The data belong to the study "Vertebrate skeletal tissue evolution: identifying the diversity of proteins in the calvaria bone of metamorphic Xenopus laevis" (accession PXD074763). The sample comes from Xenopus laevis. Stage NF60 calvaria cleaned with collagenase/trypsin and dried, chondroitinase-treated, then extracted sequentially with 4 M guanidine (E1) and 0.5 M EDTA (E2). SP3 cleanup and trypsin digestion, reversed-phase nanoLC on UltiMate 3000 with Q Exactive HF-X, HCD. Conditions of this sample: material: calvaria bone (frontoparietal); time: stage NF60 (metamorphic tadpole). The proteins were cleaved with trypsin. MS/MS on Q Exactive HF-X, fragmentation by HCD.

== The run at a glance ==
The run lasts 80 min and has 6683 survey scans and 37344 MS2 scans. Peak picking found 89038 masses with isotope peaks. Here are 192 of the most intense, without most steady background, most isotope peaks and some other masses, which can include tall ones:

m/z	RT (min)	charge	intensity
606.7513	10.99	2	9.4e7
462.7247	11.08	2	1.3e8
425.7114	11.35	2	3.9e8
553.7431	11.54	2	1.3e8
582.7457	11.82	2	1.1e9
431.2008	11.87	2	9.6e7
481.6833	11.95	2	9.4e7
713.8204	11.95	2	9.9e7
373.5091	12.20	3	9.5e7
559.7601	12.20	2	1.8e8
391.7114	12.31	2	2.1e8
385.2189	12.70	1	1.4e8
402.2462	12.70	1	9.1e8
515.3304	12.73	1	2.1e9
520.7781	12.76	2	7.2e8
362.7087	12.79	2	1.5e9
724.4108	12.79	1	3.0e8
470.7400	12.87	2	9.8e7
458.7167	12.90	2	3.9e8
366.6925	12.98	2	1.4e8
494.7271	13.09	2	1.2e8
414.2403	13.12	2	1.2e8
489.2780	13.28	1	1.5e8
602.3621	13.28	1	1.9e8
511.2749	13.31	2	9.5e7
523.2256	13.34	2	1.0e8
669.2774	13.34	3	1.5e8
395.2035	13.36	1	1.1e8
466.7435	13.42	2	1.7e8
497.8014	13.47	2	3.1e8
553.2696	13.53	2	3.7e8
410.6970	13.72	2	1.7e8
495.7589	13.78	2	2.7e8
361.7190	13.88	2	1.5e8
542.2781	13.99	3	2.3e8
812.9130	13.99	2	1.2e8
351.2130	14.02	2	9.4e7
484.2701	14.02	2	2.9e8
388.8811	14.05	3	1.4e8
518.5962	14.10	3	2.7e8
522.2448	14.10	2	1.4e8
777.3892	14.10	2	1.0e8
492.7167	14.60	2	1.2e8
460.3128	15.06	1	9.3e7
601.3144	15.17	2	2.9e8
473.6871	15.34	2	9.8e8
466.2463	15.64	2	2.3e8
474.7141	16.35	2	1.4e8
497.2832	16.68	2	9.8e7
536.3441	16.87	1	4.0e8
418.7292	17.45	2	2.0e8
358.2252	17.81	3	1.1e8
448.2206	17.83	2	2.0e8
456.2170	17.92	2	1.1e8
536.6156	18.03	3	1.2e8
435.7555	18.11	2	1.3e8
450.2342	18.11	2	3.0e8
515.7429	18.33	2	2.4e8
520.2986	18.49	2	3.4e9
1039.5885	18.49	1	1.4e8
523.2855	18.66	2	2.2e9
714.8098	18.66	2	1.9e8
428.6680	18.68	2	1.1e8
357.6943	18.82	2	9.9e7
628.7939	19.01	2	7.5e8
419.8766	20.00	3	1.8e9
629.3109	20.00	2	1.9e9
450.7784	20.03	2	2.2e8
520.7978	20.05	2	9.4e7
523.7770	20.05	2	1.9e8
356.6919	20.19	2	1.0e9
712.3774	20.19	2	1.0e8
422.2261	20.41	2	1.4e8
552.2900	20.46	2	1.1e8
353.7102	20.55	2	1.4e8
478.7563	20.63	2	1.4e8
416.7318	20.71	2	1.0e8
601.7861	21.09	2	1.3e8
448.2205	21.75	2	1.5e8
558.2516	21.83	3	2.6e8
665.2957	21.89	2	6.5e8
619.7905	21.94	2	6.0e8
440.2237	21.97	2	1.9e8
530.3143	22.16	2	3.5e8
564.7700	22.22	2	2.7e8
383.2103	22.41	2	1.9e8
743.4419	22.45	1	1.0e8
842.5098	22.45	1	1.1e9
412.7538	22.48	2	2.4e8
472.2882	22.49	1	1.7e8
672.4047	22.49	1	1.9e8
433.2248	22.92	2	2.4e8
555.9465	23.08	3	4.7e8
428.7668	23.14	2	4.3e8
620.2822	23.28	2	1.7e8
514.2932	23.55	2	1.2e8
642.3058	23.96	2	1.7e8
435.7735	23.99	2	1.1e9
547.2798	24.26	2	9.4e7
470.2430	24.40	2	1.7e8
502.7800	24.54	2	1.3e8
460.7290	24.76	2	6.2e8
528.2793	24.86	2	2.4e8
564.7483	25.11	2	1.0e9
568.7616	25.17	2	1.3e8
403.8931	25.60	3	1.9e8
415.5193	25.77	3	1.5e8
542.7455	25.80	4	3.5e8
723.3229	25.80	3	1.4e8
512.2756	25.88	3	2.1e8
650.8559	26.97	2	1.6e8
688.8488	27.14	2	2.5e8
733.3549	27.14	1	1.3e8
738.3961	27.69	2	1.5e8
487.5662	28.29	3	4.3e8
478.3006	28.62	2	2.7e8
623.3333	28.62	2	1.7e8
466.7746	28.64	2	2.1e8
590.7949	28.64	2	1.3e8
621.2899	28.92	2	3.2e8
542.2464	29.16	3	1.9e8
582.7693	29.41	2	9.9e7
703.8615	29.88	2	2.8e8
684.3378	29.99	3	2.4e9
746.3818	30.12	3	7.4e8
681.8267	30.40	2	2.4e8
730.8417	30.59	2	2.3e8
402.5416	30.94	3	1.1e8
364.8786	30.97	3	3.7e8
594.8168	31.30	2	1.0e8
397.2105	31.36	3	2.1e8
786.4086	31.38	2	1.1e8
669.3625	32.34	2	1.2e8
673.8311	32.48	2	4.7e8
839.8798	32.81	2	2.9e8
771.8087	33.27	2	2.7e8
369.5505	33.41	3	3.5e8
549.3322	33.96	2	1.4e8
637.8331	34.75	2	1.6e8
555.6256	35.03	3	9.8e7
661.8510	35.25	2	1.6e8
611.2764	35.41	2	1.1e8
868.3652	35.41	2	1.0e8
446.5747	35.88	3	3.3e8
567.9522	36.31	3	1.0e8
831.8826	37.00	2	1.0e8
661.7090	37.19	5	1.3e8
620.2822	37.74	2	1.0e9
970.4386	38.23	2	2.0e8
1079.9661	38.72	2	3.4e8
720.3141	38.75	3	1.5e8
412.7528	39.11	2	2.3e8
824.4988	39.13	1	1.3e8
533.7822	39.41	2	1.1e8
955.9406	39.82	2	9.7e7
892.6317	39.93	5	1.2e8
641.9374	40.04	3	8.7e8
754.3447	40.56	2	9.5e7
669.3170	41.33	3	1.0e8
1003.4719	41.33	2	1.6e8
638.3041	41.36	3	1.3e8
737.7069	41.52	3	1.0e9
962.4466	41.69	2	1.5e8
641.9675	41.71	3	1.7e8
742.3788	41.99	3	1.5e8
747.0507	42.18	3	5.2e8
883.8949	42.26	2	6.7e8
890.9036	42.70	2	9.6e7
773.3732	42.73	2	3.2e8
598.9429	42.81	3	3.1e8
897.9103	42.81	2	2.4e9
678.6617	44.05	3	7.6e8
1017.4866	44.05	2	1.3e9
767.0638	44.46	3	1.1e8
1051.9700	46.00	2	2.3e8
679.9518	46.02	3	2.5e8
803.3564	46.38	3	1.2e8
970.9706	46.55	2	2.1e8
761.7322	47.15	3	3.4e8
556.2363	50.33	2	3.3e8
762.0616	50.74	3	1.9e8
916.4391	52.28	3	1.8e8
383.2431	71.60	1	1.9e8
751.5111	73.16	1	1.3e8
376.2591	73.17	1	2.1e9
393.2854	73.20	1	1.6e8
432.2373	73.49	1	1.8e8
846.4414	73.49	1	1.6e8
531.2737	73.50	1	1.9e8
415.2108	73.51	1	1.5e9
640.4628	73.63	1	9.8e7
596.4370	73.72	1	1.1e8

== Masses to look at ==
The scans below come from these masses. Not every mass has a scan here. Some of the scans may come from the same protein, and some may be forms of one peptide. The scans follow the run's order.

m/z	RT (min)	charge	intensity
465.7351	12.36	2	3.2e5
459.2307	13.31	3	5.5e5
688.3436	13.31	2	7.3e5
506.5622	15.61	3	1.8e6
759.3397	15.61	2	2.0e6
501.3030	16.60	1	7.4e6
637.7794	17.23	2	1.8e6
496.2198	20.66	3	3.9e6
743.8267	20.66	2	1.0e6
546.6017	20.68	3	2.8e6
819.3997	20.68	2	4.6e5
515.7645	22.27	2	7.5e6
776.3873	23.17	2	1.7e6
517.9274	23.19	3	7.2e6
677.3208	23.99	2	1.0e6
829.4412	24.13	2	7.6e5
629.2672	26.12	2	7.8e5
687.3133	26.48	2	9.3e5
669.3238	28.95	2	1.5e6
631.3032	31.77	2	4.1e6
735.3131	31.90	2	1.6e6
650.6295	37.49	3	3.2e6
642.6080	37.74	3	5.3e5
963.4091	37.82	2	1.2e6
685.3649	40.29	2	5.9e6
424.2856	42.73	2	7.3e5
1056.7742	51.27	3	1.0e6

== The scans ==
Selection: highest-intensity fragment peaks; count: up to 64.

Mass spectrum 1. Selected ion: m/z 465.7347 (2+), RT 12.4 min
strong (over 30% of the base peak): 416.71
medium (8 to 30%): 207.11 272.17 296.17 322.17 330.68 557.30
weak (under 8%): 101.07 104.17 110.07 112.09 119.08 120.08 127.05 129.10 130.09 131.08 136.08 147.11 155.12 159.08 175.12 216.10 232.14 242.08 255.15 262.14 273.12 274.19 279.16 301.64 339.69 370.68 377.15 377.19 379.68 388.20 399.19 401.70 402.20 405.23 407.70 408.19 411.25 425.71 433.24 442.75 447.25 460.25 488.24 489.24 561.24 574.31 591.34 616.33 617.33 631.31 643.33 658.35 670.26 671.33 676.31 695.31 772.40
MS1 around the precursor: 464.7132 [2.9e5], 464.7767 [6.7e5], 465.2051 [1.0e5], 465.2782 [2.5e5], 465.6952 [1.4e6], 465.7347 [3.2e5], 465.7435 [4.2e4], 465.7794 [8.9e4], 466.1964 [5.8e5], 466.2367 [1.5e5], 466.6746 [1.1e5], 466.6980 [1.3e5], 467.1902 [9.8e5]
Interpretation: TGNTPGEVR
ID confidence: 85%
Protein: Thrombospondin-2 (thbs2.S, A0A974HHB2)
Ion assignments:
* 112.09 = R-NH3 immonium
* 131.08 = a(2)
* 159.08 = b(2)
* 175.12 = y(1)
* 273.12 = b(3)
* 274.19 = y(2)
* 279.16 = y(5)²⁺
* 460.25 = y(4)
* 557.30 = y(5)
* 658.35 = y(6)
* 772.40 = y(7)

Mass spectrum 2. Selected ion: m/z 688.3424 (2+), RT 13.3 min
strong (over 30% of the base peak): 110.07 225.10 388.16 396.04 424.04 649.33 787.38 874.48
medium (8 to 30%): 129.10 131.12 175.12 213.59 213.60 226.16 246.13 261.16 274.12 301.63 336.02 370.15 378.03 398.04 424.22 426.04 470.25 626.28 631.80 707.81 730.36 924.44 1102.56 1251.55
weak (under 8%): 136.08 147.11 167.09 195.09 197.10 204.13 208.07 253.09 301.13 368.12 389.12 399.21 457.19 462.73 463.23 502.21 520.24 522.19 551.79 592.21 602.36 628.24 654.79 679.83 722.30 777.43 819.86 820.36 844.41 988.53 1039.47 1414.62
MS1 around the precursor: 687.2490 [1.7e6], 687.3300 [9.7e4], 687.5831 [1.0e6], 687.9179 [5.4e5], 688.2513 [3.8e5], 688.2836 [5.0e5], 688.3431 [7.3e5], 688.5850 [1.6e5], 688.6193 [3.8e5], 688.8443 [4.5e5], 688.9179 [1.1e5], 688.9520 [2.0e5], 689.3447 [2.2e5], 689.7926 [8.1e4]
Interpretation: LC(+57.02)NNPKPQYGGK
ID confidence: 99%
Protein: Thrombospondin-2 (thbs2.S, A0A974HHB2)
Ion assignments:
* 129.10 = y(1)-H2O
* 136.08 = Y immonium
* 147.11 = y(1)
* 204.13 = y(2)
* 246.13 = a(2)
* 261.16 = y(3)
* 274.12 = b(2)
* 370.15 = b(3)-H2O
* 388.16 = b(3)
* 389.12 = int. C(+57.02)NN
* 424.22 = y(4)
* 502.21 = b(4)
* 551.79 = y(10)²⁺
* 631.80 = y(11)²⁺
* 649.33 = y(6)
* 679.83 = prec-NH3²⁺
* 777.43 = y(7)
* 874.48 = y(8)
* 988.53 = y(9)
* 1102.56 = y(10)

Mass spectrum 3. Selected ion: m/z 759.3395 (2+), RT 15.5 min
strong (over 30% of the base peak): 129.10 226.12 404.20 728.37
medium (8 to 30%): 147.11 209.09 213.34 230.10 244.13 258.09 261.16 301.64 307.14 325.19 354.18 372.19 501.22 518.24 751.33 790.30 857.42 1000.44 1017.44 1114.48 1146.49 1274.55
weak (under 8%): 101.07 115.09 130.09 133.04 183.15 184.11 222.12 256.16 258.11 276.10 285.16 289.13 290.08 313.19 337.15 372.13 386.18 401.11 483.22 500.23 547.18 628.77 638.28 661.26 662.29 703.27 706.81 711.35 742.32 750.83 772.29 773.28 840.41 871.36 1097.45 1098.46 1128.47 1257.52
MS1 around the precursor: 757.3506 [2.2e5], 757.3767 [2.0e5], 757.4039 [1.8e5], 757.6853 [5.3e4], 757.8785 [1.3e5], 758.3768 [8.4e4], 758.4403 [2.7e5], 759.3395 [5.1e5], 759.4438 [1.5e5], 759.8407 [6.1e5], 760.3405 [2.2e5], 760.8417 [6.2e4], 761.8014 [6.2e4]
Interpretation: DKQEC(+57.02)EPINPC(+57.02)K
ID confidence: 99%
Protein: Thrombospondin-2 (thbs2.S, A0A974HHB2)
Ion assignments:
* 101.07 = Q immonium
* 129.10 = y(1)-H2O
* 130.09 = y(1)-NH3
* 133.04 = C(cam) immonium
* 147.11 = y(1)
* 226.12 = b(2)-H2O
* 230.10 = int. PC(+57.02)-CO
* 244.13 = b(2)
* 258.09 = int. PC(+57.02)
* 258.11 = int. QE
* 289.13 = y(2)-H2O
* 290.08 = int. EC(+57.02)
* 307.14 = y(2)
* 325.19 = int. PIN
* 354.18 = b(3)-H2O
* 372.13 = int. NPC(+57.02)
* 372.19 = b(3)
* 386.18 = y(3)-H2O
* 404.20 = y(3)
* 483.22 = b(4)-H2O
* 500.23 = y(8)-H2O²⁺
* 518.24 = y(4)
* 547.18 = int. QEC(+57.02)E
* 628.77 = y(10)-H2O²⁺
* 661.26 = b(5)
* 711.35 = y(6)-NH3
* 728.37 = y(6)
* 750.83 = prec-NH3²⁺
* 751.33 = prec-NH3²⁺ iso1
* 772.29 = b(6)-H2O
* 773.28 = b(6)-NH3
* 790.30 = b(6)
* 857.42 = y(7)
* 1000.44 = b(8)
* 1017.44 = y(8)
* 1097.45 = b(9)-NH3
* 1098.46 = b(9)-NH3 iso1
* 1114.48 = b(9)
* 1128.47 = y(9)-H2O
* 1146.49 = y(9)
* 1257.52 = y(10)-NH3
* 1274.55 = y(10)

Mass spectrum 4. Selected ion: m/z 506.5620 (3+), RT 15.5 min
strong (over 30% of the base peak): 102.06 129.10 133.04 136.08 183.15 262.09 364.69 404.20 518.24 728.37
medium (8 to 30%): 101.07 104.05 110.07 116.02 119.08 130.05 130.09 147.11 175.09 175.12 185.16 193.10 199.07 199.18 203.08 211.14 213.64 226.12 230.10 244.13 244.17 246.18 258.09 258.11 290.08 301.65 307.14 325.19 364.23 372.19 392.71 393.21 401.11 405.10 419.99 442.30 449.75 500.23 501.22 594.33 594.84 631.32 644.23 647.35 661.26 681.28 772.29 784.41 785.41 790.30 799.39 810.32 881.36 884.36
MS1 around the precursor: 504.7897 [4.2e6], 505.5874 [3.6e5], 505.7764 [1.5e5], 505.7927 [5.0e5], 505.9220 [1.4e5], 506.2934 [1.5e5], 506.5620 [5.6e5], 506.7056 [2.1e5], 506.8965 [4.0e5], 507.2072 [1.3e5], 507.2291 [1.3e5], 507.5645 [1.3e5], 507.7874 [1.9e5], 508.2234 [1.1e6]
The same neutral mass as scan 3, at another charge and at about the same time. Recurring here: that scan's b(3), b(5), b(6), y(1), y(2), y(3), y(4) and y(6).
Interpretation: DKQEC(+57.02)EPINPC(+57.02)K
ID confidence: 99%
Protein: Thrombospondin-2 (thbs2.S, A0A974HHB2)
Ion assignments:
* 101.07 = Q immonium
* 102.06 = E immonium
* 129.10 = y(1)-H2O
* 130.09 = y(1)-NH3
* 133.04 = C(cam) immonium
* 147.11 = y(1)
* 226.12 = b(2)-H2O
* 244.13 = b(2)
* 307.14 = y(2)
* 325.19 = int. PIN
* 364.69 = y(6)²⁺
* 372.19 = b(3)
* 404.20 = y(3)
* 500.23 = y(4)-H2O
* 518.24 = y(4)
* 631.32 = y(5)
* 644.23 = b(5)-NH3
* 661.26 = b(5)
* 728.37 = y(6)
* 772.29 = b(6)-H2O
* 790.30 = b(6)

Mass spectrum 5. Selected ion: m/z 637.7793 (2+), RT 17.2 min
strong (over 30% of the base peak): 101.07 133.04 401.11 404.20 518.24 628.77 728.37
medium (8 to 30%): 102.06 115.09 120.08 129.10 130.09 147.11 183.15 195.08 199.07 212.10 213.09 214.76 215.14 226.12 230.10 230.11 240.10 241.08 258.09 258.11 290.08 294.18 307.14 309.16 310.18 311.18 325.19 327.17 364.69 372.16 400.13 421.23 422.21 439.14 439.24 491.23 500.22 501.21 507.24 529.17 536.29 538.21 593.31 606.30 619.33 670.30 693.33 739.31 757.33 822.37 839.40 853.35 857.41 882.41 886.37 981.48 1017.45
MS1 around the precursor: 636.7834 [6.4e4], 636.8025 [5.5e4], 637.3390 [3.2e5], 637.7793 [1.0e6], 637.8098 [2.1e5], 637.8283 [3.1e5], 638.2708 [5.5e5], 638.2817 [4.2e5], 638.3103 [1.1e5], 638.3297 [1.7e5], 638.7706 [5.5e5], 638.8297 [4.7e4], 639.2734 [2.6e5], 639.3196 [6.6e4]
Compared with scan 4, the neutral mass is about 243.12 Da lighter. Recurring here: scan 4's y(1), y(2), y(3), y(4), y(6) and y(6)²⁺.
Interpretation: QEC(+57.02)EPINPC(+57.02)K
ID confidence: 99%
Protein: Thrombospondin-2 (thbs2.S, A0A974HHB2)
Ion assignments:
* 101.07 = a(1)
* 102.06 = E immonium
* 129.10 = y(1)-H2O
* 130.09 = y(1)-NH3
* 133.04 = C(cam) immonium
* 147.11 = y(1)
* 212.10 = int. NP
* 230.10 = int. PC(+57.02)-CO
* 230.11 = a(2)
* 240.10 = b(2)-H2O
* 241.08 = b(2)-NH3
* 258.09 = int. PC(+57.02)
* 258.11 = b(2)
* 290.08 = int. EC(+57.02)
* 307.14 = y(2)
* 325.19 = int. PIN
* 364.69 = y(6)²⁺
* 400.13 = b(3)-H2O
* 401.11 = b(3)-NH3
* 404.20 = y(3)
* 500.22 = y(8)-H2O²⁺
* 501.21 = y(4)-NH3
* 518.24 = y(4)
* 529.17 = b(4)-H2O
* 628.77 = prec-H2O²⁺
* 728.37 = y(6)
* 739.31 = b(6)-H2O
* 839.40 = y(7)-H2O
* 853.35 = b(7)-H2O
* 857.41 = y(7)
* 1017.45 = y(8)
Likely also present: ELM(+15.99)ESYM(+15.99)QGR, charge 2, m/z 638.27; its peaks: y(4) 507.24, y(5) 670.30, y(6) 757.33, y(7) 886.37

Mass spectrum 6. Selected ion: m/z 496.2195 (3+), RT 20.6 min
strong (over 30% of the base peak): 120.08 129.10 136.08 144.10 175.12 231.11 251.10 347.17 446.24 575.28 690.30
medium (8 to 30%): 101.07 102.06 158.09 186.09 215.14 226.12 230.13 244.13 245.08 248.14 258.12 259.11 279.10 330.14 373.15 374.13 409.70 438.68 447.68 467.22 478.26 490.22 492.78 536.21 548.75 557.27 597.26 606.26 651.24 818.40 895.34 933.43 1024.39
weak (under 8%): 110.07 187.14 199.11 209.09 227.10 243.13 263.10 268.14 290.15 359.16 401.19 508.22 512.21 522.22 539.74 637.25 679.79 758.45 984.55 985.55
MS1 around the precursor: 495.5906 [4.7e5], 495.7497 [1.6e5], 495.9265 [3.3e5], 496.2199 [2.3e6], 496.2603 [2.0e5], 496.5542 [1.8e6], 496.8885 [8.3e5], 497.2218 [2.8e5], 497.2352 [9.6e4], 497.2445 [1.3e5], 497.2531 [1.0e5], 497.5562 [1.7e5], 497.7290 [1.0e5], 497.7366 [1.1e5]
Interpretation: QFDYDKDEVGDR
ID confidence: 99%
Protein: Thrombospondin-2 (thbs2.S, A0A974HHB2)
Ion assignments:
* 101.07 = a(1)
* 102.06 = E immonium
* 120.08 = F immonium
* 136.08 = Y immonium
* 158.09 = y(1)-NH3
* 175.12 = y(1)
* 244.13 = int. DK
* 245.08 = int. DE
* 248.14 = a(2)
* 251.10 = int. DY-CO
* 258.12 = b(2)-H2O
* 259.11 = b(2)-NH3
* 263.10 = int. FD
* 279.10 = int. DY
* 290.15 = y(2)
* 330.14 = y(3)-NH3
* 347.17 = y(3)
* 359.16 = int. DKD
* 373.15 = b(3)-H2O
* 374.13 = b(3)-NH3
* 401.19 = y(7)-NH3²⁺
* 409.70 = y(7)²⁺
* 446.24 = y(4)
* 447.68 = b(7)-H2O²⁺
* 467.22 = y(8)²⁺
* 490.22 = prec-H2O³⁺
* 512.21 = b(8)-H2O²⁺
* 522.22 = int. DYDK
* 536.21 = b(4)-H2O
* 539.74 = y(9)-H2O²⁺
* 548.75 = y(9)²⁺
* 557.27 = y(5)-H2O
* 575.28 = y(5)
* 597.26 = y(10)-H2O²⁺
* 606.26 = y(10)²⁺
* 651.24 = b(5)-H2O
* 679.79 = y(11)²⁺
* 690.30 = y(6)
* 818.40 = y(7)
* 895.34 = b(7)-NH3
* 933.43 = y(8)
* 1024.39 = b(8)-NH3

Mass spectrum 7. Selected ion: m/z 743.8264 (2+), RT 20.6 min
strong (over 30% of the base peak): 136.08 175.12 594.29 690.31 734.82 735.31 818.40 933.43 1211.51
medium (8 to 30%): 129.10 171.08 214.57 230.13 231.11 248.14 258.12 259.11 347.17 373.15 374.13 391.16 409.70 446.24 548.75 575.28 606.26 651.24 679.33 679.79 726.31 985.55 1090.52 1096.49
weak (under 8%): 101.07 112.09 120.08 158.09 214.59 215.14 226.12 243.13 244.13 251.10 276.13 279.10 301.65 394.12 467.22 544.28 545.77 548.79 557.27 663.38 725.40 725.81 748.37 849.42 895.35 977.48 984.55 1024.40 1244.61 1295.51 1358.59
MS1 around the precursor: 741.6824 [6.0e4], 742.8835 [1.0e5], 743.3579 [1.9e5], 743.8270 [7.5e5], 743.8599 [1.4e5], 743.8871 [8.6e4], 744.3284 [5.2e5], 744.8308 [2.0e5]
The same neutral mass as scan 6, at another charge and at about the same time. The peaks in common include scan 6's y(6), y(7), y(7)²⁺, y(8), y(8)²⁺, y(9)²⁺, y(10)²⁺ and y(11)²⁺.
Interpretation: QFDYDKDEVGDR
ID confidence: 99%
Protein: Thrombospondin-2 (thbs2.S, A0A974HHB2)
Ion assignments:
* 101.07 = a(1)
* 112.09 = R-NH3 immonium
* 120.08 = F immonium
* 136.08 = Y immonium
* 158.09 = y(1)-NH3
* 175.12 = y(1)
* 244.13 = int. DK
* 248.14 = a(2)
* 251.10 = int. DY-CO
* 258.12 = b(2)-H2O
* 259.11 = b(2)-NH3
* 276.13 = b(2)
* 279.10 = int. DY
* 347.17 = y(3)
* 373.15 = b(3)-H2O
* 374.13 = b(3)-NH3
* 391.16 = b(3)
* 394.12 = int. DYD
* 409.70 = y(7)²⁺
* 446.24 = y(4)
* 467.22 = y(8)²⁺
* 548.75 = y(9)²⁺
* 557.27 = y(5)-H2O
* 575.28 = y(5)
* 606.26 = y(10)²⁺
* 651.24 = b(5)-H2O
* 679.79 = y(11)²⁺
* 690.31 = y(6)
* 734.82 = prec-H2O²⁺
* 735.31 = prec-NH3²⁺
* 818.40 = y(7)
* 895.35 = b(7)-NH3
* 933.43 = y(8)
* 1024.40 = b(8)-NH3
* 1096.49 = y(9)
* 1211.51 = y(10)
* 1295.51 = b(11)-NH3
* 1358.59 = y(11)

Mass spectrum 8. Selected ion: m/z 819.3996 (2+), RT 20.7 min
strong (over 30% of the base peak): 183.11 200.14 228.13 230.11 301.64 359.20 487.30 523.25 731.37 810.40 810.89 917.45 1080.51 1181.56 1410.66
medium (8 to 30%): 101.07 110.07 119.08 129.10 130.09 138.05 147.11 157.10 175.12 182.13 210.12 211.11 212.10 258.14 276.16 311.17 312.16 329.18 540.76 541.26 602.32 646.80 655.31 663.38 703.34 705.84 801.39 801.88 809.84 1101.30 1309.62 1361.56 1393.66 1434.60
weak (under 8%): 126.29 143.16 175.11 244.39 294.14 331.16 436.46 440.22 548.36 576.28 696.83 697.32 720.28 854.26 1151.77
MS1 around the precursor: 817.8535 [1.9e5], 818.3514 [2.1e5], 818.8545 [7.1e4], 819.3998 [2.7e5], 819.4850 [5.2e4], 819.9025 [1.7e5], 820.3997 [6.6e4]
Interpretation: QVTQTYWEDKPSR
ID confidence: 99%
Protein: Thrombospondin-2 (thbs2.S, A0A974HHB2)
Ion assignments:
* 101.07 = a(1)
* 175.12 = y(1)
* 200.14 = a(2)
* 210.12 = b(2)-H2O
* 211.11 = b(2)-NH3
* 212.10 = int. TQ-H2O
* 228.13 = b(2)
* 230.11 = int. TQ
* 311.17 = b(3)-H2O
* 312.16 = b(3)-NH3
* 329.18 = b(3)
* 331.16 = int. TQT
* 359.20 = y(3)
* 440.22 = b(4)-NH3
* 487.30 = y(4)
* 540.76 = y(8)²⁺
* 541.26 = b(5)-NH3
* 602.32 = y(5)
* 646.80 = y(10)-NH3²⁺
* 655.31 = y(10)²⁺
* 696.83 = y(11)-H2O²⁺
* 697.32 = y(11)-NH3²⁺
* 703.34 = b(6)-H2O
* 705.84 = y(11)²⁺
* 731.37 = y(6)
* 810.40 = prec-H2O²⁺
* 810.89 = prec-NH3²⁺
* 917.45 = y(7)
* 1080.51 = y(8)
* 1181.56 = y(9)
* 1309.62 = y(10)
* 1410.66 = y(11)

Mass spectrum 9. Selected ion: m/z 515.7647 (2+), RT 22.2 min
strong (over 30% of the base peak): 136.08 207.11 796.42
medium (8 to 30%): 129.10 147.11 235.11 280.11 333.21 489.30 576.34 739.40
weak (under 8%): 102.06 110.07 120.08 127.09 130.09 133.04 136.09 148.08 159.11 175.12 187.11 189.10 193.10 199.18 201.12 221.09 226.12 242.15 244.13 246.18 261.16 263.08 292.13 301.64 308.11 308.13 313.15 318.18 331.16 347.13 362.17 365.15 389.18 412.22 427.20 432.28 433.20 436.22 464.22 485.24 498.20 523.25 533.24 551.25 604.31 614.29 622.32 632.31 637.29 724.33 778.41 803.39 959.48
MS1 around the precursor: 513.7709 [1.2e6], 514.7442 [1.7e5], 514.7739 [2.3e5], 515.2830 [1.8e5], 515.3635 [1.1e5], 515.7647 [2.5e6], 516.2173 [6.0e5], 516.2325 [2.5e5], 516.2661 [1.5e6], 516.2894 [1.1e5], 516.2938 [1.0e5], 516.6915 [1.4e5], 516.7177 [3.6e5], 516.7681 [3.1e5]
Interpretation: AYGYSGVSVK
ID confidence: 99%
Protein: Thrombospondin-2 (thbs2.S, A0A974HHB2)
Ion assignments:
* 129.10 = y(1)-H2O
* 130.09 = y(1)-NH3
* 136.08 = Y immonium
* 147.11 = y(1)
* 159.11 = int. VS-CO
* 187.11 = int. VS
* 193.10 = int. YG-CO
* 207.11 = a(2)
* 221.09 = int. YG
* 226.12 = int. SGV-H2O
* 235.11 = b(2)
* 244.13 = int. SGV
* 246.18 = y(2)
* 292.13 = b(3)
* 308.13 = int. GYS
* 331.16 = int. SGVS
* 333.21 = y(3)
* 365.15 = int. GYSG
* 432.28 = y(4)
* 489.30 = y(5)
* 576.34 = y(6)
* 739.40 = y(7)
* 778.41 = y(8)-H2O
* 796.42 = y(8)
* 959.48 = y(9)
Likely also present: C(+57.02)FSGFDGNK, charge 2, m/z 516.22; its peaks: y(2) 261.16, b(2) 308.11, y(3) 318.18, y(4) 433.20, y(6) 637.29, y(7) 724.33

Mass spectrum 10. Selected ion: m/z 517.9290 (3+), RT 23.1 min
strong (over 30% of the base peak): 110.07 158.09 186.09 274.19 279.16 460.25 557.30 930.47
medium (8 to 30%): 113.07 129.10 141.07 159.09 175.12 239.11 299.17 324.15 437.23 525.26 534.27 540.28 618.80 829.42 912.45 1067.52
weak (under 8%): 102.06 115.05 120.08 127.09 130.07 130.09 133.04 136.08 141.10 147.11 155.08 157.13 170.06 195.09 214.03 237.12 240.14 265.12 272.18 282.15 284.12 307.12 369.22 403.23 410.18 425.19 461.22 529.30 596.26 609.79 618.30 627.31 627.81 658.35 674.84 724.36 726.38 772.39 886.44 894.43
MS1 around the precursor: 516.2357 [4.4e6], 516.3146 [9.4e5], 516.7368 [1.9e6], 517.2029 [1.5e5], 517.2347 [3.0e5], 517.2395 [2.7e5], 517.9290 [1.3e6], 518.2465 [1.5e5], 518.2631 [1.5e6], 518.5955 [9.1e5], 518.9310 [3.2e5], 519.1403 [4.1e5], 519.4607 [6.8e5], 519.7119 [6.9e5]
Compared with scan 1, this peptide measures about 621.31 Da heavier. Recurring here: scan 1's y(1), y(2), y(4), y(5), y(5)²⁺, y(6) and y(7). Shifted by that mass: that scan's b(3) to 894.43 (b(8) here).
Interpretation: NALWHTGNTPGEVR
ID confidence: 99%
Protein: Thrombospondin-2 (thbs2.S, A0A974HHB2)
Ion assignments:
* 102.06 = E immonium
* 110.07 = H immonium
* 127.09 = int. PG-CO
* 155.08 = int. PG
* 158.09 = a(2)
* 159.09 = W immonium
* 175.12 = y(1)
* 186.09 = b(2)
* 239.11 = int. HT
* 274.19 = y(2)
* 279.16 = y(5)²⁺
* 282.15 = b(3)-NH3
* 284.12 = int. PGE
* 299.17 = b(3)
* 324.15 = int. WH
* 403.23 = y(3)
* 410.18 = int. HTGN
* 425.19 = int. WHT
* 437.23 = int. LWH
* 460.25 = y(4)
* 525.26 = y(10)-H2O²⁺
* 534.27 = y(10)²⁺
* 540.28 = y(5)-NH3
* 557.30 = y(5)
* 618.30 = y(11)-H2O²⁺
* 618.80 = y(11)-NH3²⁺
* 627.31 = y(11)²⁺
* 627.81 = y(11)²⁺ iso1
* 658.35 = y(6)
* 674.84 = y(12)-H2O²⁺
* 772.39 = y(7)
* 829.42 = y(8)
* 894.43 = b(8)
* 912.45 = y(9)-H2O
* 930.47 = y(9)
* 1067.52 = y(10)

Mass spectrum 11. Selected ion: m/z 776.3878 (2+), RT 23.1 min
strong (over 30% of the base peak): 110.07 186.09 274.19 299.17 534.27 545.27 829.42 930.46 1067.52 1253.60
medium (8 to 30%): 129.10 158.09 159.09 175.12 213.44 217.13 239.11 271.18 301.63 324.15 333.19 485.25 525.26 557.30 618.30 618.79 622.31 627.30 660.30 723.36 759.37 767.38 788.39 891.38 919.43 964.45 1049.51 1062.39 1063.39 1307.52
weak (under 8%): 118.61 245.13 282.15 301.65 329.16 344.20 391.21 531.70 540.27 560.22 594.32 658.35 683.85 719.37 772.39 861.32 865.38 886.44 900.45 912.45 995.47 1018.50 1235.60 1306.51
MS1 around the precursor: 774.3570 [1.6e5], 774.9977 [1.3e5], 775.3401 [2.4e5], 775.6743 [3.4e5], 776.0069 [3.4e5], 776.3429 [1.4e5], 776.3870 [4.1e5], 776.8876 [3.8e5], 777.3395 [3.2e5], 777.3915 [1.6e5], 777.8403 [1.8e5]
The same neutral mass as scan 10, in a different charge state and at about the same time. The peaks in common include that scan's y(5), y(6), y(7), y(8), y(9), y(10), y(10)²⁺ and y(11)²⁺.
Interpretation: NALWHTGNTPGEVR
ID confidence: 99%
Protein: Thrombospondin-2 (thbs2.S, A0A974HHB2)
Ion assignments:
* 110.07 = H immonium
* 158.09 = a(2)
* 159.09 = W immonium
* 175.12 = y(1)
* 186.09 = b(2)
* 239.11 = int. HT
* 271.18 = a(3)
* 274.19 = y(2)
* 282.15 = b(3)-NH3
* 299.17 = b(3)
* 324.15 = int. WH
* 485.25 = b(4)
* 525.26 = y(10)-H2O²⁺
* 534.27 = y(10)²⁺
* 540.27 = y(5)-NH3
* 557.30 = y(5)
* 594.32 = a(5)
* 618.30 = y(11)-H2O²⁺
* 618.79 = y(11)-NH3²⁺
* 622.31 = b(5)
* 627.30 = y(11)²⁺
* 658.35 = y(6)
* 683.85 = y(12)²⁺
* 719.37 = y(13)²⁺
* 723.36 = b(6)
* 767.38 = prec-H2O²⁺
* 772.39 = y(7)
* 829.42 = y(8)
* 912.45 = y(9)-H2O
* 930.46 = y(9)
* 995.47 = b(9)
* 1049.51 = y(10)-H2O
* 1067.52 = y(10)
* 1235.60 = y(11)-H2O
* 1253.60 = y(11)

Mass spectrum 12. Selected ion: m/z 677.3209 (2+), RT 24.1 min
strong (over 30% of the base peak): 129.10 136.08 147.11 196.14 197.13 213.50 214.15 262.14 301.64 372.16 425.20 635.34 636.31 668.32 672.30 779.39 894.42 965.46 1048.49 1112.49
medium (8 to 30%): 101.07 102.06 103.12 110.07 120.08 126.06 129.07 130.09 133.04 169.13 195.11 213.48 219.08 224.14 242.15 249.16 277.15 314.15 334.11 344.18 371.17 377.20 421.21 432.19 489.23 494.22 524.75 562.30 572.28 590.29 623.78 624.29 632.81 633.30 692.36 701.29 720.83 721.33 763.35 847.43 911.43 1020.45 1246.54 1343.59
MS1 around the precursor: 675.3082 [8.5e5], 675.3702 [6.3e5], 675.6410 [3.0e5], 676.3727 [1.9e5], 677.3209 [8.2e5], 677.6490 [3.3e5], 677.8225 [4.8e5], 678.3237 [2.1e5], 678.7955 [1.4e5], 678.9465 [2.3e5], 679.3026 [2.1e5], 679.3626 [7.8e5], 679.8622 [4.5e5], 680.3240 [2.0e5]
Interpretation: QIM(+15.99)ADSGPLYDK
ID confidence: 99%
Protein: Thrombospondin-2 (thbs2.S, A0A974HHB2)
Ion assignments:
* 101.07 = a(1)
* 129.10 = y(1)-H2O
* 130.09 = y(1)-NH3
* 136.08 = Y immonium
* 147.11 = y(1)
* 214.15 = a(2)
* 219.08 = int. M(+15.99)A
* 224.14 = b(2)-H2O
* 242.15 = b(2)
* 249.16 = int. LY-CO
* 262.14 = y(2)
* 277.15 = int. LY
* 334.11 = int. M(+15.99)AD
* 371.17 = b(3)-H2O
* 372.16 = b(3)-NH3
* 425.20 = y(3)
* 489.23 = int. PLYD
* 635.34 = y(5)
* 668.32 = prec-H2O²⁺
* 692.36 = y(6)
* 701.29 = b(7)-H2O
* 779.39 = y(7)
* 894.42 = y(8)
* 911.43 = b(9)-H2O
* 965.46 = y(9)
* 1048.49 = y(10)-CH4SO
* 1112.49 = y(10)

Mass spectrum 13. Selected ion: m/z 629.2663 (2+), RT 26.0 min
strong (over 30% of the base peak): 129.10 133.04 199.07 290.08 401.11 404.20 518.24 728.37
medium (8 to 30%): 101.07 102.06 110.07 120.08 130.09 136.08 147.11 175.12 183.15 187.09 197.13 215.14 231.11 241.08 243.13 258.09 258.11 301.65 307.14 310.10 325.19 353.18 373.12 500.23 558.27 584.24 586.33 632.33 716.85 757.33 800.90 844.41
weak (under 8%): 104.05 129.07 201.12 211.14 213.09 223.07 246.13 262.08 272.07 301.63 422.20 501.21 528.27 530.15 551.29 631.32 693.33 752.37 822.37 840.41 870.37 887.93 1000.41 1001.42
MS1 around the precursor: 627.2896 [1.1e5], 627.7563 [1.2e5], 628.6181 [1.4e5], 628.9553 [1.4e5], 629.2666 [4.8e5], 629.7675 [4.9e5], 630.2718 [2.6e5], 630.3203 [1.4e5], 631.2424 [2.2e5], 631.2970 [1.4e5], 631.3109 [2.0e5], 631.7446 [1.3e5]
Relative to scan 5, the neutral mass is about 17.03 Da lighter. Recurring here: that scan's y(1), y(2), y(3), y(4) and y(6). Moved by the same mass: that scan's b(2) to 241.08.
Interpretation: (-17.03)-QEC(+57.02)EPINPC(+57.02)K
ID confidence: 99%
Protein: Thrombospondin-2 (thbs2.S, A0A974HHB2)
Ion assignments:
* 101.07 = Q immonium
* 102.06 = E immonium
* 129.10 = y(1)-H2O
* 130.09 = y(1)-NH3
* 133.04 = C(cam) immonium
* 147.11 = y(1)
* 213.09 = a(2)
* 223.07 = b(2)-H2O
* 241.08 = b(2)
* 307.14 = y(2)
* 325.19 = int. PIN
* 373.12 = a(3)
* 401.11 = b(3)
* 404.20 = y(3)
* 500.23 = y(8)-H2O²⁺
* 501.21 = y(4)-NH3
* 518.24 = y(4)
* 530.15 = b(4)
* 631.32 = y(5)
* 728.37 = y(6)
* 1000.41 = y(8)-NH3
* 1001.42 = y(8)-NH3 iso1

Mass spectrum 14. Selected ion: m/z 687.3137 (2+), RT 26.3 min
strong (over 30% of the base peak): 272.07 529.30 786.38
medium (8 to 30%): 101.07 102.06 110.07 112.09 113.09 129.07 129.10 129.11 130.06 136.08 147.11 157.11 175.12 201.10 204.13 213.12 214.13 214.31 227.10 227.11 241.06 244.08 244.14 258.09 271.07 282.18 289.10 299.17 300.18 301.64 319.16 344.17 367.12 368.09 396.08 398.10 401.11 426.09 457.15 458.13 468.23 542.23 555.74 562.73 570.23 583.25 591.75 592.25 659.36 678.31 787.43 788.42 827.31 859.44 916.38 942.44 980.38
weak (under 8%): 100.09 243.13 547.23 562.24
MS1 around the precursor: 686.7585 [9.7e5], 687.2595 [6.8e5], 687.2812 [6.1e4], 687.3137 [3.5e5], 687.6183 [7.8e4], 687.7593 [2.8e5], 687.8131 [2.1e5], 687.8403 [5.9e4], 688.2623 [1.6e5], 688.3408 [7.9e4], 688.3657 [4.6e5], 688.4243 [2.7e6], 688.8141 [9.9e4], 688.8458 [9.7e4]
Interpretation: QC(+57.02)EGIPC(+57.02)PIN(+0.98)GK
ID confidence: 99%
Protein: Thrombospondin-2 (thbs2.S, A0A974HHB2)
Ion assignments:
* 101.07 = a(1)
* 102.06 = E immonium
* 129.10 = y(1)-H2O
* 147.11 = y(1)
* 204.13 = y(2)
* 272.07 = b(2)-NH3
* 289.10 = b(2)
* 319.16 = y(3)
* 401.11 = b(3)-NH3
* 457.15 = b(4)-H2O
* 458.13 = b(4)-NH3
* 468.23 = int. IPC(+57.02)P
* 529.30 = y(5)
* 570.23 = b(5)-H2O
* 583.25 = int. PC(+57.02)PIN(+0.98)
* 678.31 = prec-H2O²⁺
* 786.38 = y(7)
* 827.31 = b(7)-H2O

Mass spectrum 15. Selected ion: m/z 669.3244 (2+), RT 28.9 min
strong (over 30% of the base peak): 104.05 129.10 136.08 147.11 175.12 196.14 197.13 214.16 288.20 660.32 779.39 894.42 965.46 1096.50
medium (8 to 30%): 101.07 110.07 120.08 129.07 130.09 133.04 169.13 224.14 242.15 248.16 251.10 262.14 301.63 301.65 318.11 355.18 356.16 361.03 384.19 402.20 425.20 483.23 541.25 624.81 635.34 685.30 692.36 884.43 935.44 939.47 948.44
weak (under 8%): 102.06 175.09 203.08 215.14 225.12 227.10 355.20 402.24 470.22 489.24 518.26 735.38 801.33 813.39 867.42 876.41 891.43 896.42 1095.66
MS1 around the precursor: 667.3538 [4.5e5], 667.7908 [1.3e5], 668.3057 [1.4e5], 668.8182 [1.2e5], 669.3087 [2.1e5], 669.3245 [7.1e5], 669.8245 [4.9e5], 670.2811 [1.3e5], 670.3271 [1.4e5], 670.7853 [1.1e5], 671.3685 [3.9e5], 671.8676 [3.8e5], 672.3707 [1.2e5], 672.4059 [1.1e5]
Against scan 12, the neutral mass is about 15.99 Da lighter. The peaks in common include that scan's y(1), y(2), y(3), y(5), y(6), y(7), y(8) and y(9). Shifted by that mass: scan 12's y(10) to 1096.50.
Interpretation: QIMADSGPLYDK
ID confidence: 99%
Protein: Thrombospondin-2 (thbs2.S, A0A974HHB2)
Ion assignments:
* 101.07 = a(1)
* 104.05 = M immonium
* 129.10 = y(1)-H2O
* 130.09 = y(1)-NH3
* 136.08 = Y immonium
* 147.11 = y(1)
* 175.09 = int. MA-CO
* 203.08 = int. MA
* 214.16 = a(2)
* 224.14 = b(2)-H2O
* 225.12 = b(2)-NH3
* 242.15 = b(2)
* 262.14 = y(2)
* 318.11 = int. MAD
* 355.18 = b(3)-H2O
* 355.20 = int. SGPL
* 356.16 = b(3)-NH3
* 425.20 = y(3)
* 483.23 = y(9)²⁺
* 489.24 = int. PLYD
* 541.25 = b(5)-H2O
* 635.34 = y(5)
* 660.32 = prec-H2O²⁺
* 685.30 = b(7)-H2O
* 692.36 = y(6)
* 779.39 = y(7)
* 876.41 = y(8)-H2O
* 894.42 = y(8)
* 896.42 = b(9)-NH3
* 965.46 = y(9)
* 1096.50 = y(10)

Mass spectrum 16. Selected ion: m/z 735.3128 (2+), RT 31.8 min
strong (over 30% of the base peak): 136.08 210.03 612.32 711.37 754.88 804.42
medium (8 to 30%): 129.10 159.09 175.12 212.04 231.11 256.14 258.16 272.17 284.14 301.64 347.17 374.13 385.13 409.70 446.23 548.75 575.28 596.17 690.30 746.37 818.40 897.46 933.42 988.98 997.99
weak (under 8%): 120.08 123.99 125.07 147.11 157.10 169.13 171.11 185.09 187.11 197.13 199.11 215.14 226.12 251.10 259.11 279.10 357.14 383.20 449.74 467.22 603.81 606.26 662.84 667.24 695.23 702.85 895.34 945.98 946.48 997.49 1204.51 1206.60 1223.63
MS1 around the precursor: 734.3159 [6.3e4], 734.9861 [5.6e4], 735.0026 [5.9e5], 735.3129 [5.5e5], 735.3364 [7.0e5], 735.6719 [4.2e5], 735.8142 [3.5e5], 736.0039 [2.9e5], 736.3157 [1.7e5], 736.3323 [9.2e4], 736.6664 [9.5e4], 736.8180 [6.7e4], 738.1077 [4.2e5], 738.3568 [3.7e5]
Compared with scan 6, this peptide measures about 17.03 Da lighter. Shared peaks include scan 6's y(5), y(6), y(7), y(7)²⁺, y(8), y(8)²⁺, y(9)²⁺ and y(10)²⁺.
Interpretation: (-17.03)-QFDYDKDEVGDR
ID confidence: 99%
Protein: Thrombospondin-2 (thbs2.S, A0A974HHB2)
Ion assignments:
* 120.08 = F immonium
* 136.08 = Y immonium
* 175.12 = y(1)
* 231.11 = a(2)
* 259.11 = b(2)
* 347.17 = y(3)
* 374.13 = b(3)
* 409.70 = y(7)²⁺
* 446.23 = y(4)
* 467.22 = y(8)²⁺
* 548.75 = y(9)²⁺
* 575.28 = y(5)
* 606.26 = y(10)²⁺
* 690.30 = y(6)
* 818.40 = y(7)
* 895.34 = b(7)
* 933.42 = y(8)

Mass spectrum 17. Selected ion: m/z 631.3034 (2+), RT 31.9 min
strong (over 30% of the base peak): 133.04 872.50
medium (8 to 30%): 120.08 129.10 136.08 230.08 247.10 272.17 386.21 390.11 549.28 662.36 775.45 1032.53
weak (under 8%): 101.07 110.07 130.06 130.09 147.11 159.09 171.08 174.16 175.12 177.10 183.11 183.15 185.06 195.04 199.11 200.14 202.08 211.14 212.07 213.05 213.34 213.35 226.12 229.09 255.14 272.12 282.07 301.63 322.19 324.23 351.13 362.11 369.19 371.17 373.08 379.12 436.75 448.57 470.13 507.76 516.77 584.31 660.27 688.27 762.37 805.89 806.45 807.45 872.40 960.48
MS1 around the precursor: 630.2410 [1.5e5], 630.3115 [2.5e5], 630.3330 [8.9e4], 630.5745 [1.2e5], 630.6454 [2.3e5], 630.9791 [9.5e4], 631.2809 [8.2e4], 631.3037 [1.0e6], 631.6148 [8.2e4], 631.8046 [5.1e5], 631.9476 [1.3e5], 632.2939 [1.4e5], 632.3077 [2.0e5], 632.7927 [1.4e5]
Interpretation: DNC(+57.02)PLLYNPR
ID confidence: 99%
Protein: Thrombospondin-2 (thbs2.S, A0A974HHB2)
Ion assignments:
* 133.04 = C(cam) immonium
* 136.08 = Y immonium
* 175.12 = y(1)
* 183.15 = int. PL-CO
* 202.08 = a(2)
* 211.14 = int. PL
* 212.07 = b(2)-H2O
* 213.05 = b(2)-NH3
* 230.08 = b(2)
* 255.14 = y(2)-NH3
* 272.17 = y(2)
* 324.23 = int. PLL
* 362.11 = a(3)
* 369.19 = y(3)-NH3
* 371.17 = int. C(+57.02)PL
* 373.08 = b(3)-NH3
* 386.21 = y(3)
* 390.11 = b(3)
* 436.75 = y(7)²⁺
* 470.13 = b(4)-NH3
* 516.77 = y(8)²⁺
* 549.28 = y(4)
* 662.36 = y(5)
* 775.45 = y(6)
* 872.50 = y(7)
* 1032.53 = y(8)

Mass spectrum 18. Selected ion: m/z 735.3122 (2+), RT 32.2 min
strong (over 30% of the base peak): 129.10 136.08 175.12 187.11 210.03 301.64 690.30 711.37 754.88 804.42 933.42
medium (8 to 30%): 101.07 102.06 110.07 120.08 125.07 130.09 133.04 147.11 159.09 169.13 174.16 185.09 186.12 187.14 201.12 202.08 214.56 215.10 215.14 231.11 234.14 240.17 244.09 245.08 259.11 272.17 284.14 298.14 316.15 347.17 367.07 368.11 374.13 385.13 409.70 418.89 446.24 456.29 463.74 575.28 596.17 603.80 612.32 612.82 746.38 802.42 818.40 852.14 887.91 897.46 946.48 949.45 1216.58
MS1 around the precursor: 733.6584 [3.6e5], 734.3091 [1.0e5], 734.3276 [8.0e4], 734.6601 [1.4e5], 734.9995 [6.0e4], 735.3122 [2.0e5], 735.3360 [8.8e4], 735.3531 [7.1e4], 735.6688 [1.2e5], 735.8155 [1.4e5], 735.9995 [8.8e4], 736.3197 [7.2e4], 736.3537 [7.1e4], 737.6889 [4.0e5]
The same precursor as scan 16 and at about the same time. The peaks in common include that scan's y(1), y(3), y(4), y(5), y(6), y(7), y(7)²⁺ and y(8).
Interpretation: (-17.03)-QFDYDKDEVGDR
ID confidence: 99%
Protein: Thrombospondin-2 (thbs2.S, A0A974HHB2)
Ion assignments:
* 101.07 = Q immonium
* 102.06 = E immonium
* 120.08 = F immonium
* 136.08 = Y immonium
* 175.12 = y(1)
* 231.11 = a(2)
* 259.11 = b(2)
* 347.17 = y(3)
* 374.13 = b(3)
* 409.70 = y(7)²⁺
* 446.24 = y(4)
* 575.28 = y(5)
* 690.30 = y(6)
* 818.40 = y(7)
* 933.42 = y(8)

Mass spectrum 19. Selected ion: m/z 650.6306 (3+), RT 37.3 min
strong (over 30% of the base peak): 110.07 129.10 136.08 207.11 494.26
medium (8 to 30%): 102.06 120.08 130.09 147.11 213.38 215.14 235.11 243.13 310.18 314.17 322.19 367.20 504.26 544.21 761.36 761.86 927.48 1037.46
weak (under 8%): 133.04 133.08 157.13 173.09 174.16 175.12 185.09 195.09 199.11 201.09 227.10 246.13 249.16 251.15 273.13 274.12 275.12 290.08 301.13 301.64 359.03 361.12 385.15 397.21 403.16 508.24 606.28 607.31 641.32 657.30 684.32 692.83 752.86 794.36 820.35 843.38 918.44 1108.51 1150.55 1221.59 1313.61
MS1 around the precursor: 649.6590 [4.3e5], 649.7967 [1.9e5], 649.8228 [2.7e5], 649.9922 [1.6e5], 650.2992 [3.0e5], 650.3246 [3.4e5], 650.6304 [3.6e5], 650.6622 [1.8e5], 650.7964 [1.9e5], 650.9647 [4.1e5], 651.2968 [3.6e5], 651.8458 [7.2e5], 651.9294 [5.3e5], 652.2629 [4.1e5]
Interpretation: YAEC(+57.02)IYIGHFSDPSYK
ID confidence: 99%
Protein: Thrombospondin-2 (thbs2.S, A0A974HHB2)
Ion assignments:
* 102.06 = E immonium
* 110.07 = H immonium
* 120.08 = F immonium
* 129.10 = y(1)-H2O
* 130.09 = y(1)-NH3
* 133.04 = C(cam) immonium
* 136.08 = Y immonium
* 147.11 = y(1)
* 173.09 = int. AE-CO
* 185.09 = int. PS
* 195.09 = int. GH
* 199.11 = y(3)²⁺
* 201.09 = int. AE
* 207.11 = a(2)
* 235.11 = b(2)
* 246.13 = int. C(+57.02)I-CO
* 274.12 = int. C(+57.02)I
* 290.08 = int. EC(+57.02)
* 310.18 = y(2)
* 361.12 = int. AEC(+57.02)
* 385.15 = int. EC(+57.02)I-H2O
* 397.21 = y(3)
* 403.16 = int. EC(+57.02)I
* 494.26 = y(4)
* 843.38 = y(7)
* 1037.46 = y(9)
* 1150.55 = y(10)
* 1313.61 = y(11)

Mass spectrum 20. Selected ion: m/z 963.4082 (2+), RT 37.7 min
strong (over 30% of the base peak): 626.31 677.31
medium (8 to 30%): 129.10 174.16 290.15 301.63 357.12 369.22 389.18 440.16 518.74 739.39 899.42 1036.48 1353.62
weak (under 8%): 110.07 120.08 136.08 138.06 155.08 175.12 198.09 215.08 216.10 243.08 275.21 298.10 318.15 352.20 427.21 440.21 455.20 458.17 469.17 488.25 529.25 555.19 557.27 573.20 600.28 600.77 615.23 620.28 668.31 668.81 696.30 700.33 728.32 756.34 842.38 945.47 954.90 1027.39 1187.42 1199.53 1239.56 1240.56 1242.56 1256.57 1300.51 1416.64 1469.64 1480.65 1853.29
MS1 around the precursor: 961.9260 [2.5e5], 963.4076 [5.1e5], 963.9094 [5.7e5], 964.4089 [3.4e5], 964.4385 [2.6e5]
Interpretation: C(+39.99)VNTDPGYHC(+57.02)LPC(+57.02)PPR
ID confidence: 75%
Protein: Thrombospondin-2 (thbs2.S, A0A974HHB2), if the peptide is right
Ion assignments:
* 110.07 = H immonium
* 136.08 = Y immonium
* 155.08 = int. PG
* 175.12 = y(1)
* 198.09 = int. NT-H2O
* 215.08 = a(2)
* 216.10 = int. NT
* 243.08 = b(2)
* 298.10 = int. HC(+57.02)
* 318.15 = int. PGY
* 352.20 = y(3)-NH3
* 357.12 = b(3)
* 369.22 = y(3)
* 440.16 = b(4)-H2O
* 455.20 = int. PGYH
* 458.17 = b(4)
* 518.74 = y(8)²⁺
* 529.25 = y(4)
* 555.19 = b(5)-H2O
* 573.20 = b(5)
* 600.28 = y(9)²⁺
* 600.77 = y(9)²⁺ iso1
* 615.23 = int. PGYHC(+57.02)
* 626.31 = y(5)
* 677.31 = y(11)²⁺
* 728.32 = int. PGYHC(+57.02)L
* 739.39 = y(6)
* 842.38 = y(14)²⁺
* 899.42 = y(7)
* 954.90 = prec-NH3²⁺
* 1027.39 = b(9)
* 1036.48 = y(8)
* 1187.42 = b(10)
* 1199.53 = y(9)
* 1256.57 = y(10)
* 1300.51 = b(11)
* 1353.62 = y(11)

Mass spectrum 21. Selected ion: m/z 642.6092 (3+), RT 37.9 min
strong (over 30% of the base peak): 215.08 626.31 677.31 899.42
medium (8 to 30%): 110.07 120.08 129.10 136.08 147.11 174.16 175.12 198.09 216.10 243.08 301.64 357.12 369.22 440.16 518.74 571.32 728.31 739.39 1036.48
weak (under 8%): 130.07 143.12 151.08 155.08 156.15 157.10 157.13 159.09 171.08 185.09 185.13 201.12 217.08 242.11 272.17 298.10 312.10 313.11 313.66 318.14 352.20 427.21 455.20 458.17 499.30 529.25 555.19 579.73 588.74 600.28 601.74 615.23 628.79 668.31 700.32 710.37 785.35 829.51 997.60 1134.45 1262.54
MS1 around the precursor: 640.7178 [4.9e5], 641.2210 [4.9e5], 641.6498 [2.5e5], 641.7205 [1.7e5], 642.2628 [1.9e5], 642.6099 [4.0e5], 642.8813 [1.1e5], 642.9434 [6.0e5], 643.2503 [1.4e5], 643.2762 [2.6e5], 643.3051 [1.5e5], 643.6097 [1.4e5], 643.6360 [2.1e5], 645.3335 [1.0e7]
Interpretation: C(+39.99)VNTDPGYHC(+57.02)LPC(+57.02)PPR
ID confidence: 75%
Protein: Thrombospondin-2 (thbs2.S, A0A974HHB2), if the peptide is right
Ion assignments:
* 110.07 = H immonium
* 136.08 = Y immonium
* 155.08 = int. PG
* 175.12 = y(1)
* 198.09 = int. NT-H2O
* 215.08 = a(2)
* 216.10 = int. NT
* 217.08 = int. TD
* 243.08 = b(2)
* 272.17 = y(2)
* 298.10 = int. HC(+57.02)
* 313.66 = y(5)²⁺
* 318.14 = int. PGY
* 352.20 = y(3)-NH3
* 357.12 = b(3)
* 369.22 = y(3)
* 440.16 = b(4)-H2O
* 455.20 = int. PGYH
* 458.17 = b(4)
* 518.74 = y(8)²⁺
* 529.25 = y(4)
* 555.19 = b(5)-H2O
* 600.28 = y(9)²⁺
* 615.23 = int. PGYHC(+57.02)
* 626.31 = y(5)
* 628.79 = y(10)²⁺
* 677.31 = y(11)²⁺
* 728.31 = int. PGYHC(+57.02)L
* 739.39 = y(6)
* 785.35 = y(13)²⁺
* 899.42 = y(7)
* 1036.48 = y(8)

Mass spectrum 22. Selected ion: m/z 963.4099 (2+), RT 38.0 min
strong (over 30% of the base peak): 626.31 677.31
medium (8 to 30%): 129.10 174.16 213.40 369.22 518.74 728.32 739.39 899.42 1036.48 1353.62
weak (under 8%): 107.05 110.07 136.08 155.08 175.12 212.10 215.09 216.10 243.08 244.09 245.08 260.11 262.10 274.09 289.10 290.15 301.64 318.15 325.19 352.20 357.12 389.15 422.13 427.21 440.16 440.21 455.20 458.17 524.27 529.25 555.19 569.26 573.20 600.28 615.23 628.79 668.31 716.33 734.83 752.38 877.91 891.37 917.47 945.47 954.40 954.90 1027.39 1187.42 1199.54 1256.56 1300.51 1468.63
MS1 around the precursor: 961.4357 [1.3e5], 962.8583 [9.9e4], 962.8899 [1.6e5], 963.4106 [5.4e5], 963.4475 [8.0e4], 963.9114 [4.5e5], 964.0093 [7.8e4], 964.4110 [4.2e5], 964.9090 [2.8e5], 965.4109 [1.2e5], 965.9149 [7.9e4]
Interpretation: C(+39.99)VNTDPGYHC(+57.02)LPC(+57.02)PPR
ID confidence: 75%
Protein: Thrombospondin-2 (thbs2.S, A0A974HHB2), if the peptide is right
Ion assignments:
* 110.07 = H immonium
* 136.08 = Y immonium
* 155.08 = int. PG
* 175.12 = y(1)
* 215.09 = a(2)
* 216.10 = int. NT
* 243.08 = b(2)
* 318.15 = int. PGY
* 352.20 = y(3)-NH3
* 357.12 = b(3)
* 369.22 = y(3)
* 440.16 = b(4)-H2O
* 455.20 = int. PGYH
* 458.17 = b(4)
* 518.74 = y(8)²⁺
* 529.25 = y(4)
* 555.19 = b(5)-H2O
* 573.20 = b(5)
* 600.28 = y(9)²⁺
* 615.23 = int. PGYHC(+57.02)
* 626.31 = y(5)
* 628.79 = y(10)²⁺
* 677.31 = y(11)²⁺
* 728.32 = int. PGYHC(+57.02)L
* 734.83 = y(12)²⁺
* 739.39 = y(6)
* 899.42 = y(7)
* 954.40 = prec-H2O²⁺
* 954.90 = prec-H2O²⁺ iso1
* 1027.39 = b(9)
* 1036.48 = y(8)
* 1187.42 = b(10)
* 1199.54 = y(9)
* 1256.56 = y(10)
* 1300.51 = b(11)
* 1353.62 = y(11)

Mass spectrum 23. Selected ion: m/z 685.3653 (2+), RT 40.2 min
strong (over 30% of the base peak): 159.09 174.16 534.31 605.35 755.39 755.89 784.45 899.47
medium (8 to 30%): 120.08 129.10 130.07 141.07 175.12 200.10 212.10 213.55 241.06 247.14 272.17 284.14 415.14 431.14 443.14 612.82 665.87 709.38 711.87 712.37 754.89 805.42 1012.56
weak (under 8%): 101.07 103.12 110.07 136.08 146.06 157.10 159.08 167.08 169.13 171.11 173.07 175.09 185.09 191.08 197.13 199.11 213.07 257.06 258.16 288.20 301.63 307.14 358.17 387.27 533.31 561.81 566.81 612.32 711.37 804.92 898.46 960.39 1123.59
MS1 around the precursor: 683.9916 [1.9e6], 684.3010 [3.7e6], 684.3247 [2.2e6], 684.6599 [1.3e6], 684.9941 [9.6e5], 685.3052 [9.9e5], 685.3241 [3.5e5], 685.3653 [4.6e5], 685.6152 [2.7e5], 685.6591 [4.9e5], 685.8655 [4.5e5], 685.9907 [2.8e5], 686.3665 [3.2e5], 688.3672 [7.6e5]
Interpretation: GTAQIDPNWVIR
ID confidence: 99%
Protein: Thrombospondin-2 (thbs2.S, A0A974HHB2)
Ion assignments:
* 101.07 = Q immonium
* 141.07 = b(2)-H2O
* 159.08 = b(2)
* 159.09 = W immonium
* 175.12 = y(1)
* 212.10 = b(3)-H2O
* 288.20 = y(2)
* 358.17 = b(4)
* 387.27 = y(3)
* 561.81 = y(9)-H2O²⁺
* 784.45 = y(6)
* 899.47 = y(7)
* 1012.56 = y(8)
* 1123.59 = y(9)-NH3

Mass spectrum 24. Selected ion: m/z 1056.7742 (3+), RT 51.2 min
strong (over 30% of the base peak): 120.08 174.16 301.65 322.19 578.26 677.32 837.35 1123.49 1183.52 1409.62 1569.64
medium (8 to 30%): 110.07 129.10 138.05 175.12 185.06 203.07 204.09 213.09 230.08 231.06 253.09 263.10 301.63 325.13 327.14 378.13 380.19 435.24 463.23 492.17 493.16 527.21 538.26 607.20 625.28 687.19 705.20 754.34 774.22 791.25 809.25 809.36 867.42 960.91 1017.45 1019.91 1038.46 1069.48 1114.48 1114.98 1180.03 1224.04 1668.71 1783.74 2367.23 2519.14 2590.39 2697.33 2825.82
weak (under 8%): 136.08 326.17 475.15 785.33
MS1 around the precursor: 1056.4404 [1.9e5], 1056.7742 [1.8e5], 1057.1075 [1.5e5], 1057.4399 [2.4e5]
Interpretation: DDFDNDSIPDIHDVC(+57.02)PENSDISETDFR as its M+1 isotope
ID confidence: 99%
Protein: Thrombospondin-2 (thbs2.S, A0A974HHB2)
Ion assignments:
* 110.07 = H immonium
* 120.08 = F immonium
* 175.12 = y(1)
* 203.07 = a(2)
* 213.09 = int. PD
* 230.08 = int. DN
* 231.06 = b(2)
* 253.09 = int. HD
* 263.10 = int. DF
* 322.19 = y(2)
* 326.17 = int. IPD
* 378.13 = b(3)
* 463.23 = int. PDIH
* 475.15 = b(4)-H2O
* 492.17 = int. DFDN
* 493.16 = b(4)
* 538.26 = y(4)
* 578.26 = int. PDIHD
* 607.20 = b(5)
* 677.32 = int. PDIHDV
* 705.20 = b(6)-NH3
* 754.34 = y(6)
* 785.33 = y(13)²⁺
* 791.25 = b(7)-H2O
* 809.25 = b(7)
* 867.42 = y(7)
* 960.91 = y(16)²⁺
* 1017.45 = y(17)²⁺
* 1069.48 = y(9)
* 1114.48 = y(19)-H2O²⁺
* 1114.98 = y(19)-NH3²⁺
* 1123.49 = y(19)²⁺
* 1180.03 = y(20)²⁺
* 1183.52 = y(10)
* 1409.62 = y(12)
* 1569.64 = y(13)
* 1668.71 = y(14)
* 1783.74 = y(15)

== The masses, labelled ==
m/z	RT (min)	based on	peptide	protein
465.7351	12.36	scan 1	TGNTPGEVR	thbs2.S
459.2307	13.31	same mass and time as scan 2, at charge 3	LC(+57.02)NNPKPQYGGK	thbs2.S
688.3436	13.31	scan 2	LC(+57.02)NNPKPQYGGK	thbs2.S
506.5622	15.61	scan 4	DKQEC(+57.02)EPINPC(+57.02)K	thbs2.S
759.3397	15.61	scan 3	DKQEC(+57.02)EPINPC(+57.02)K	thbs2.S
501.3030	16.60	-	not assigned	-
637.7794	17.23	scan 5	QEC(+57.02)EPINPC(+57.02)K	thbs2.S
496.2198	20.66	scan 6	QFDYDKDEVGDR	thbs2.S
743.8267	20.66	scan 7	QFDYDKDEVGDR	thbs2.S
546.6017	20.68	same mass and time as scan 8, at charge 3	QVTQTYWEDKPSR	thbs2.S
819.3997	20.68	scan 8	QVTQTYWEDKPSR	thbs2.S
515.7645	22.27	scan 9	AYGYSGVSVK	thbs2.S
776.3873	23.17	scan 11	NALWHTGNTPGEVR	thbs2.S
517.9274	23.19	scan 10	NALWHTGNTPGEVR	thbs2.S
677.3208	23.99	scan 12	QIM(+15.99)ADSGPLYDK	thbs2.S
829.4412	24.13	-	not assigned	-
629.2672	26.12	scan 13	(-17.03)-QEC(+57.02)EPINPC(+57.02)K	thbs2.S
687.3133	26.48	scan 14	QC(+57.02)EGIPC(+57.02)PIN(+0.98)GK	thbs2.S
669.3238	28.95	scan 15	QIMADSGPLYDK	thbs2.S
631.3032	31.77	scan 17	DNC(+57.02)PLLYNPR	thbs2.S
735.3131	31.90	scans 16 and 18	(-17.03)-QFDYDKDEVGDR	thbs2.S
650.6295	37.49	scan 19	YAEC(+57.02)IYIGHFSDPSYK	thbs2.S
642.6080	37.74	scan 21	C(+39.99)VNTDPGYHC(+57.02)LPC(+57.02)PPR (uncertain)	thbs2.S, if the peptide is right
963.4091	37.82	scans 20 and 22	C(+39.99)VNTDPGYHC(+57.02)LPC(+57.02)PPR (uncertain)	thbs2.S, if the peptide is right
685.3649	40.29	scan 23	GTAQIDPNWVIR	thbs2.S
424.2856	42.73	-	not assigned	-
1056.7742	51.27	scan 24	DDFDNDSIPDIHDVC(+57.02)PENSDISETDFR as its M+1 isotope	thbs2.S

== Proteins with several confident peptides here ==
- Scans 1, 2, 3, 4, 5, 6, 7, 8, 9, 10, 11, 12, 13, 14, 15, 16, 17, 18, 19, 23 and 24: 14 peptides of Thrombospondin-2 (thbs2.S, A0A974HHB2). These scans cover residues 488-499, 523-534, 645-656, 665-680, 757-778, 937-963, 974-985, 1047-1069, 1083-1096 and 1135-1146 of its 1175 residues. Scans 20, 21 and 22 may belong here too.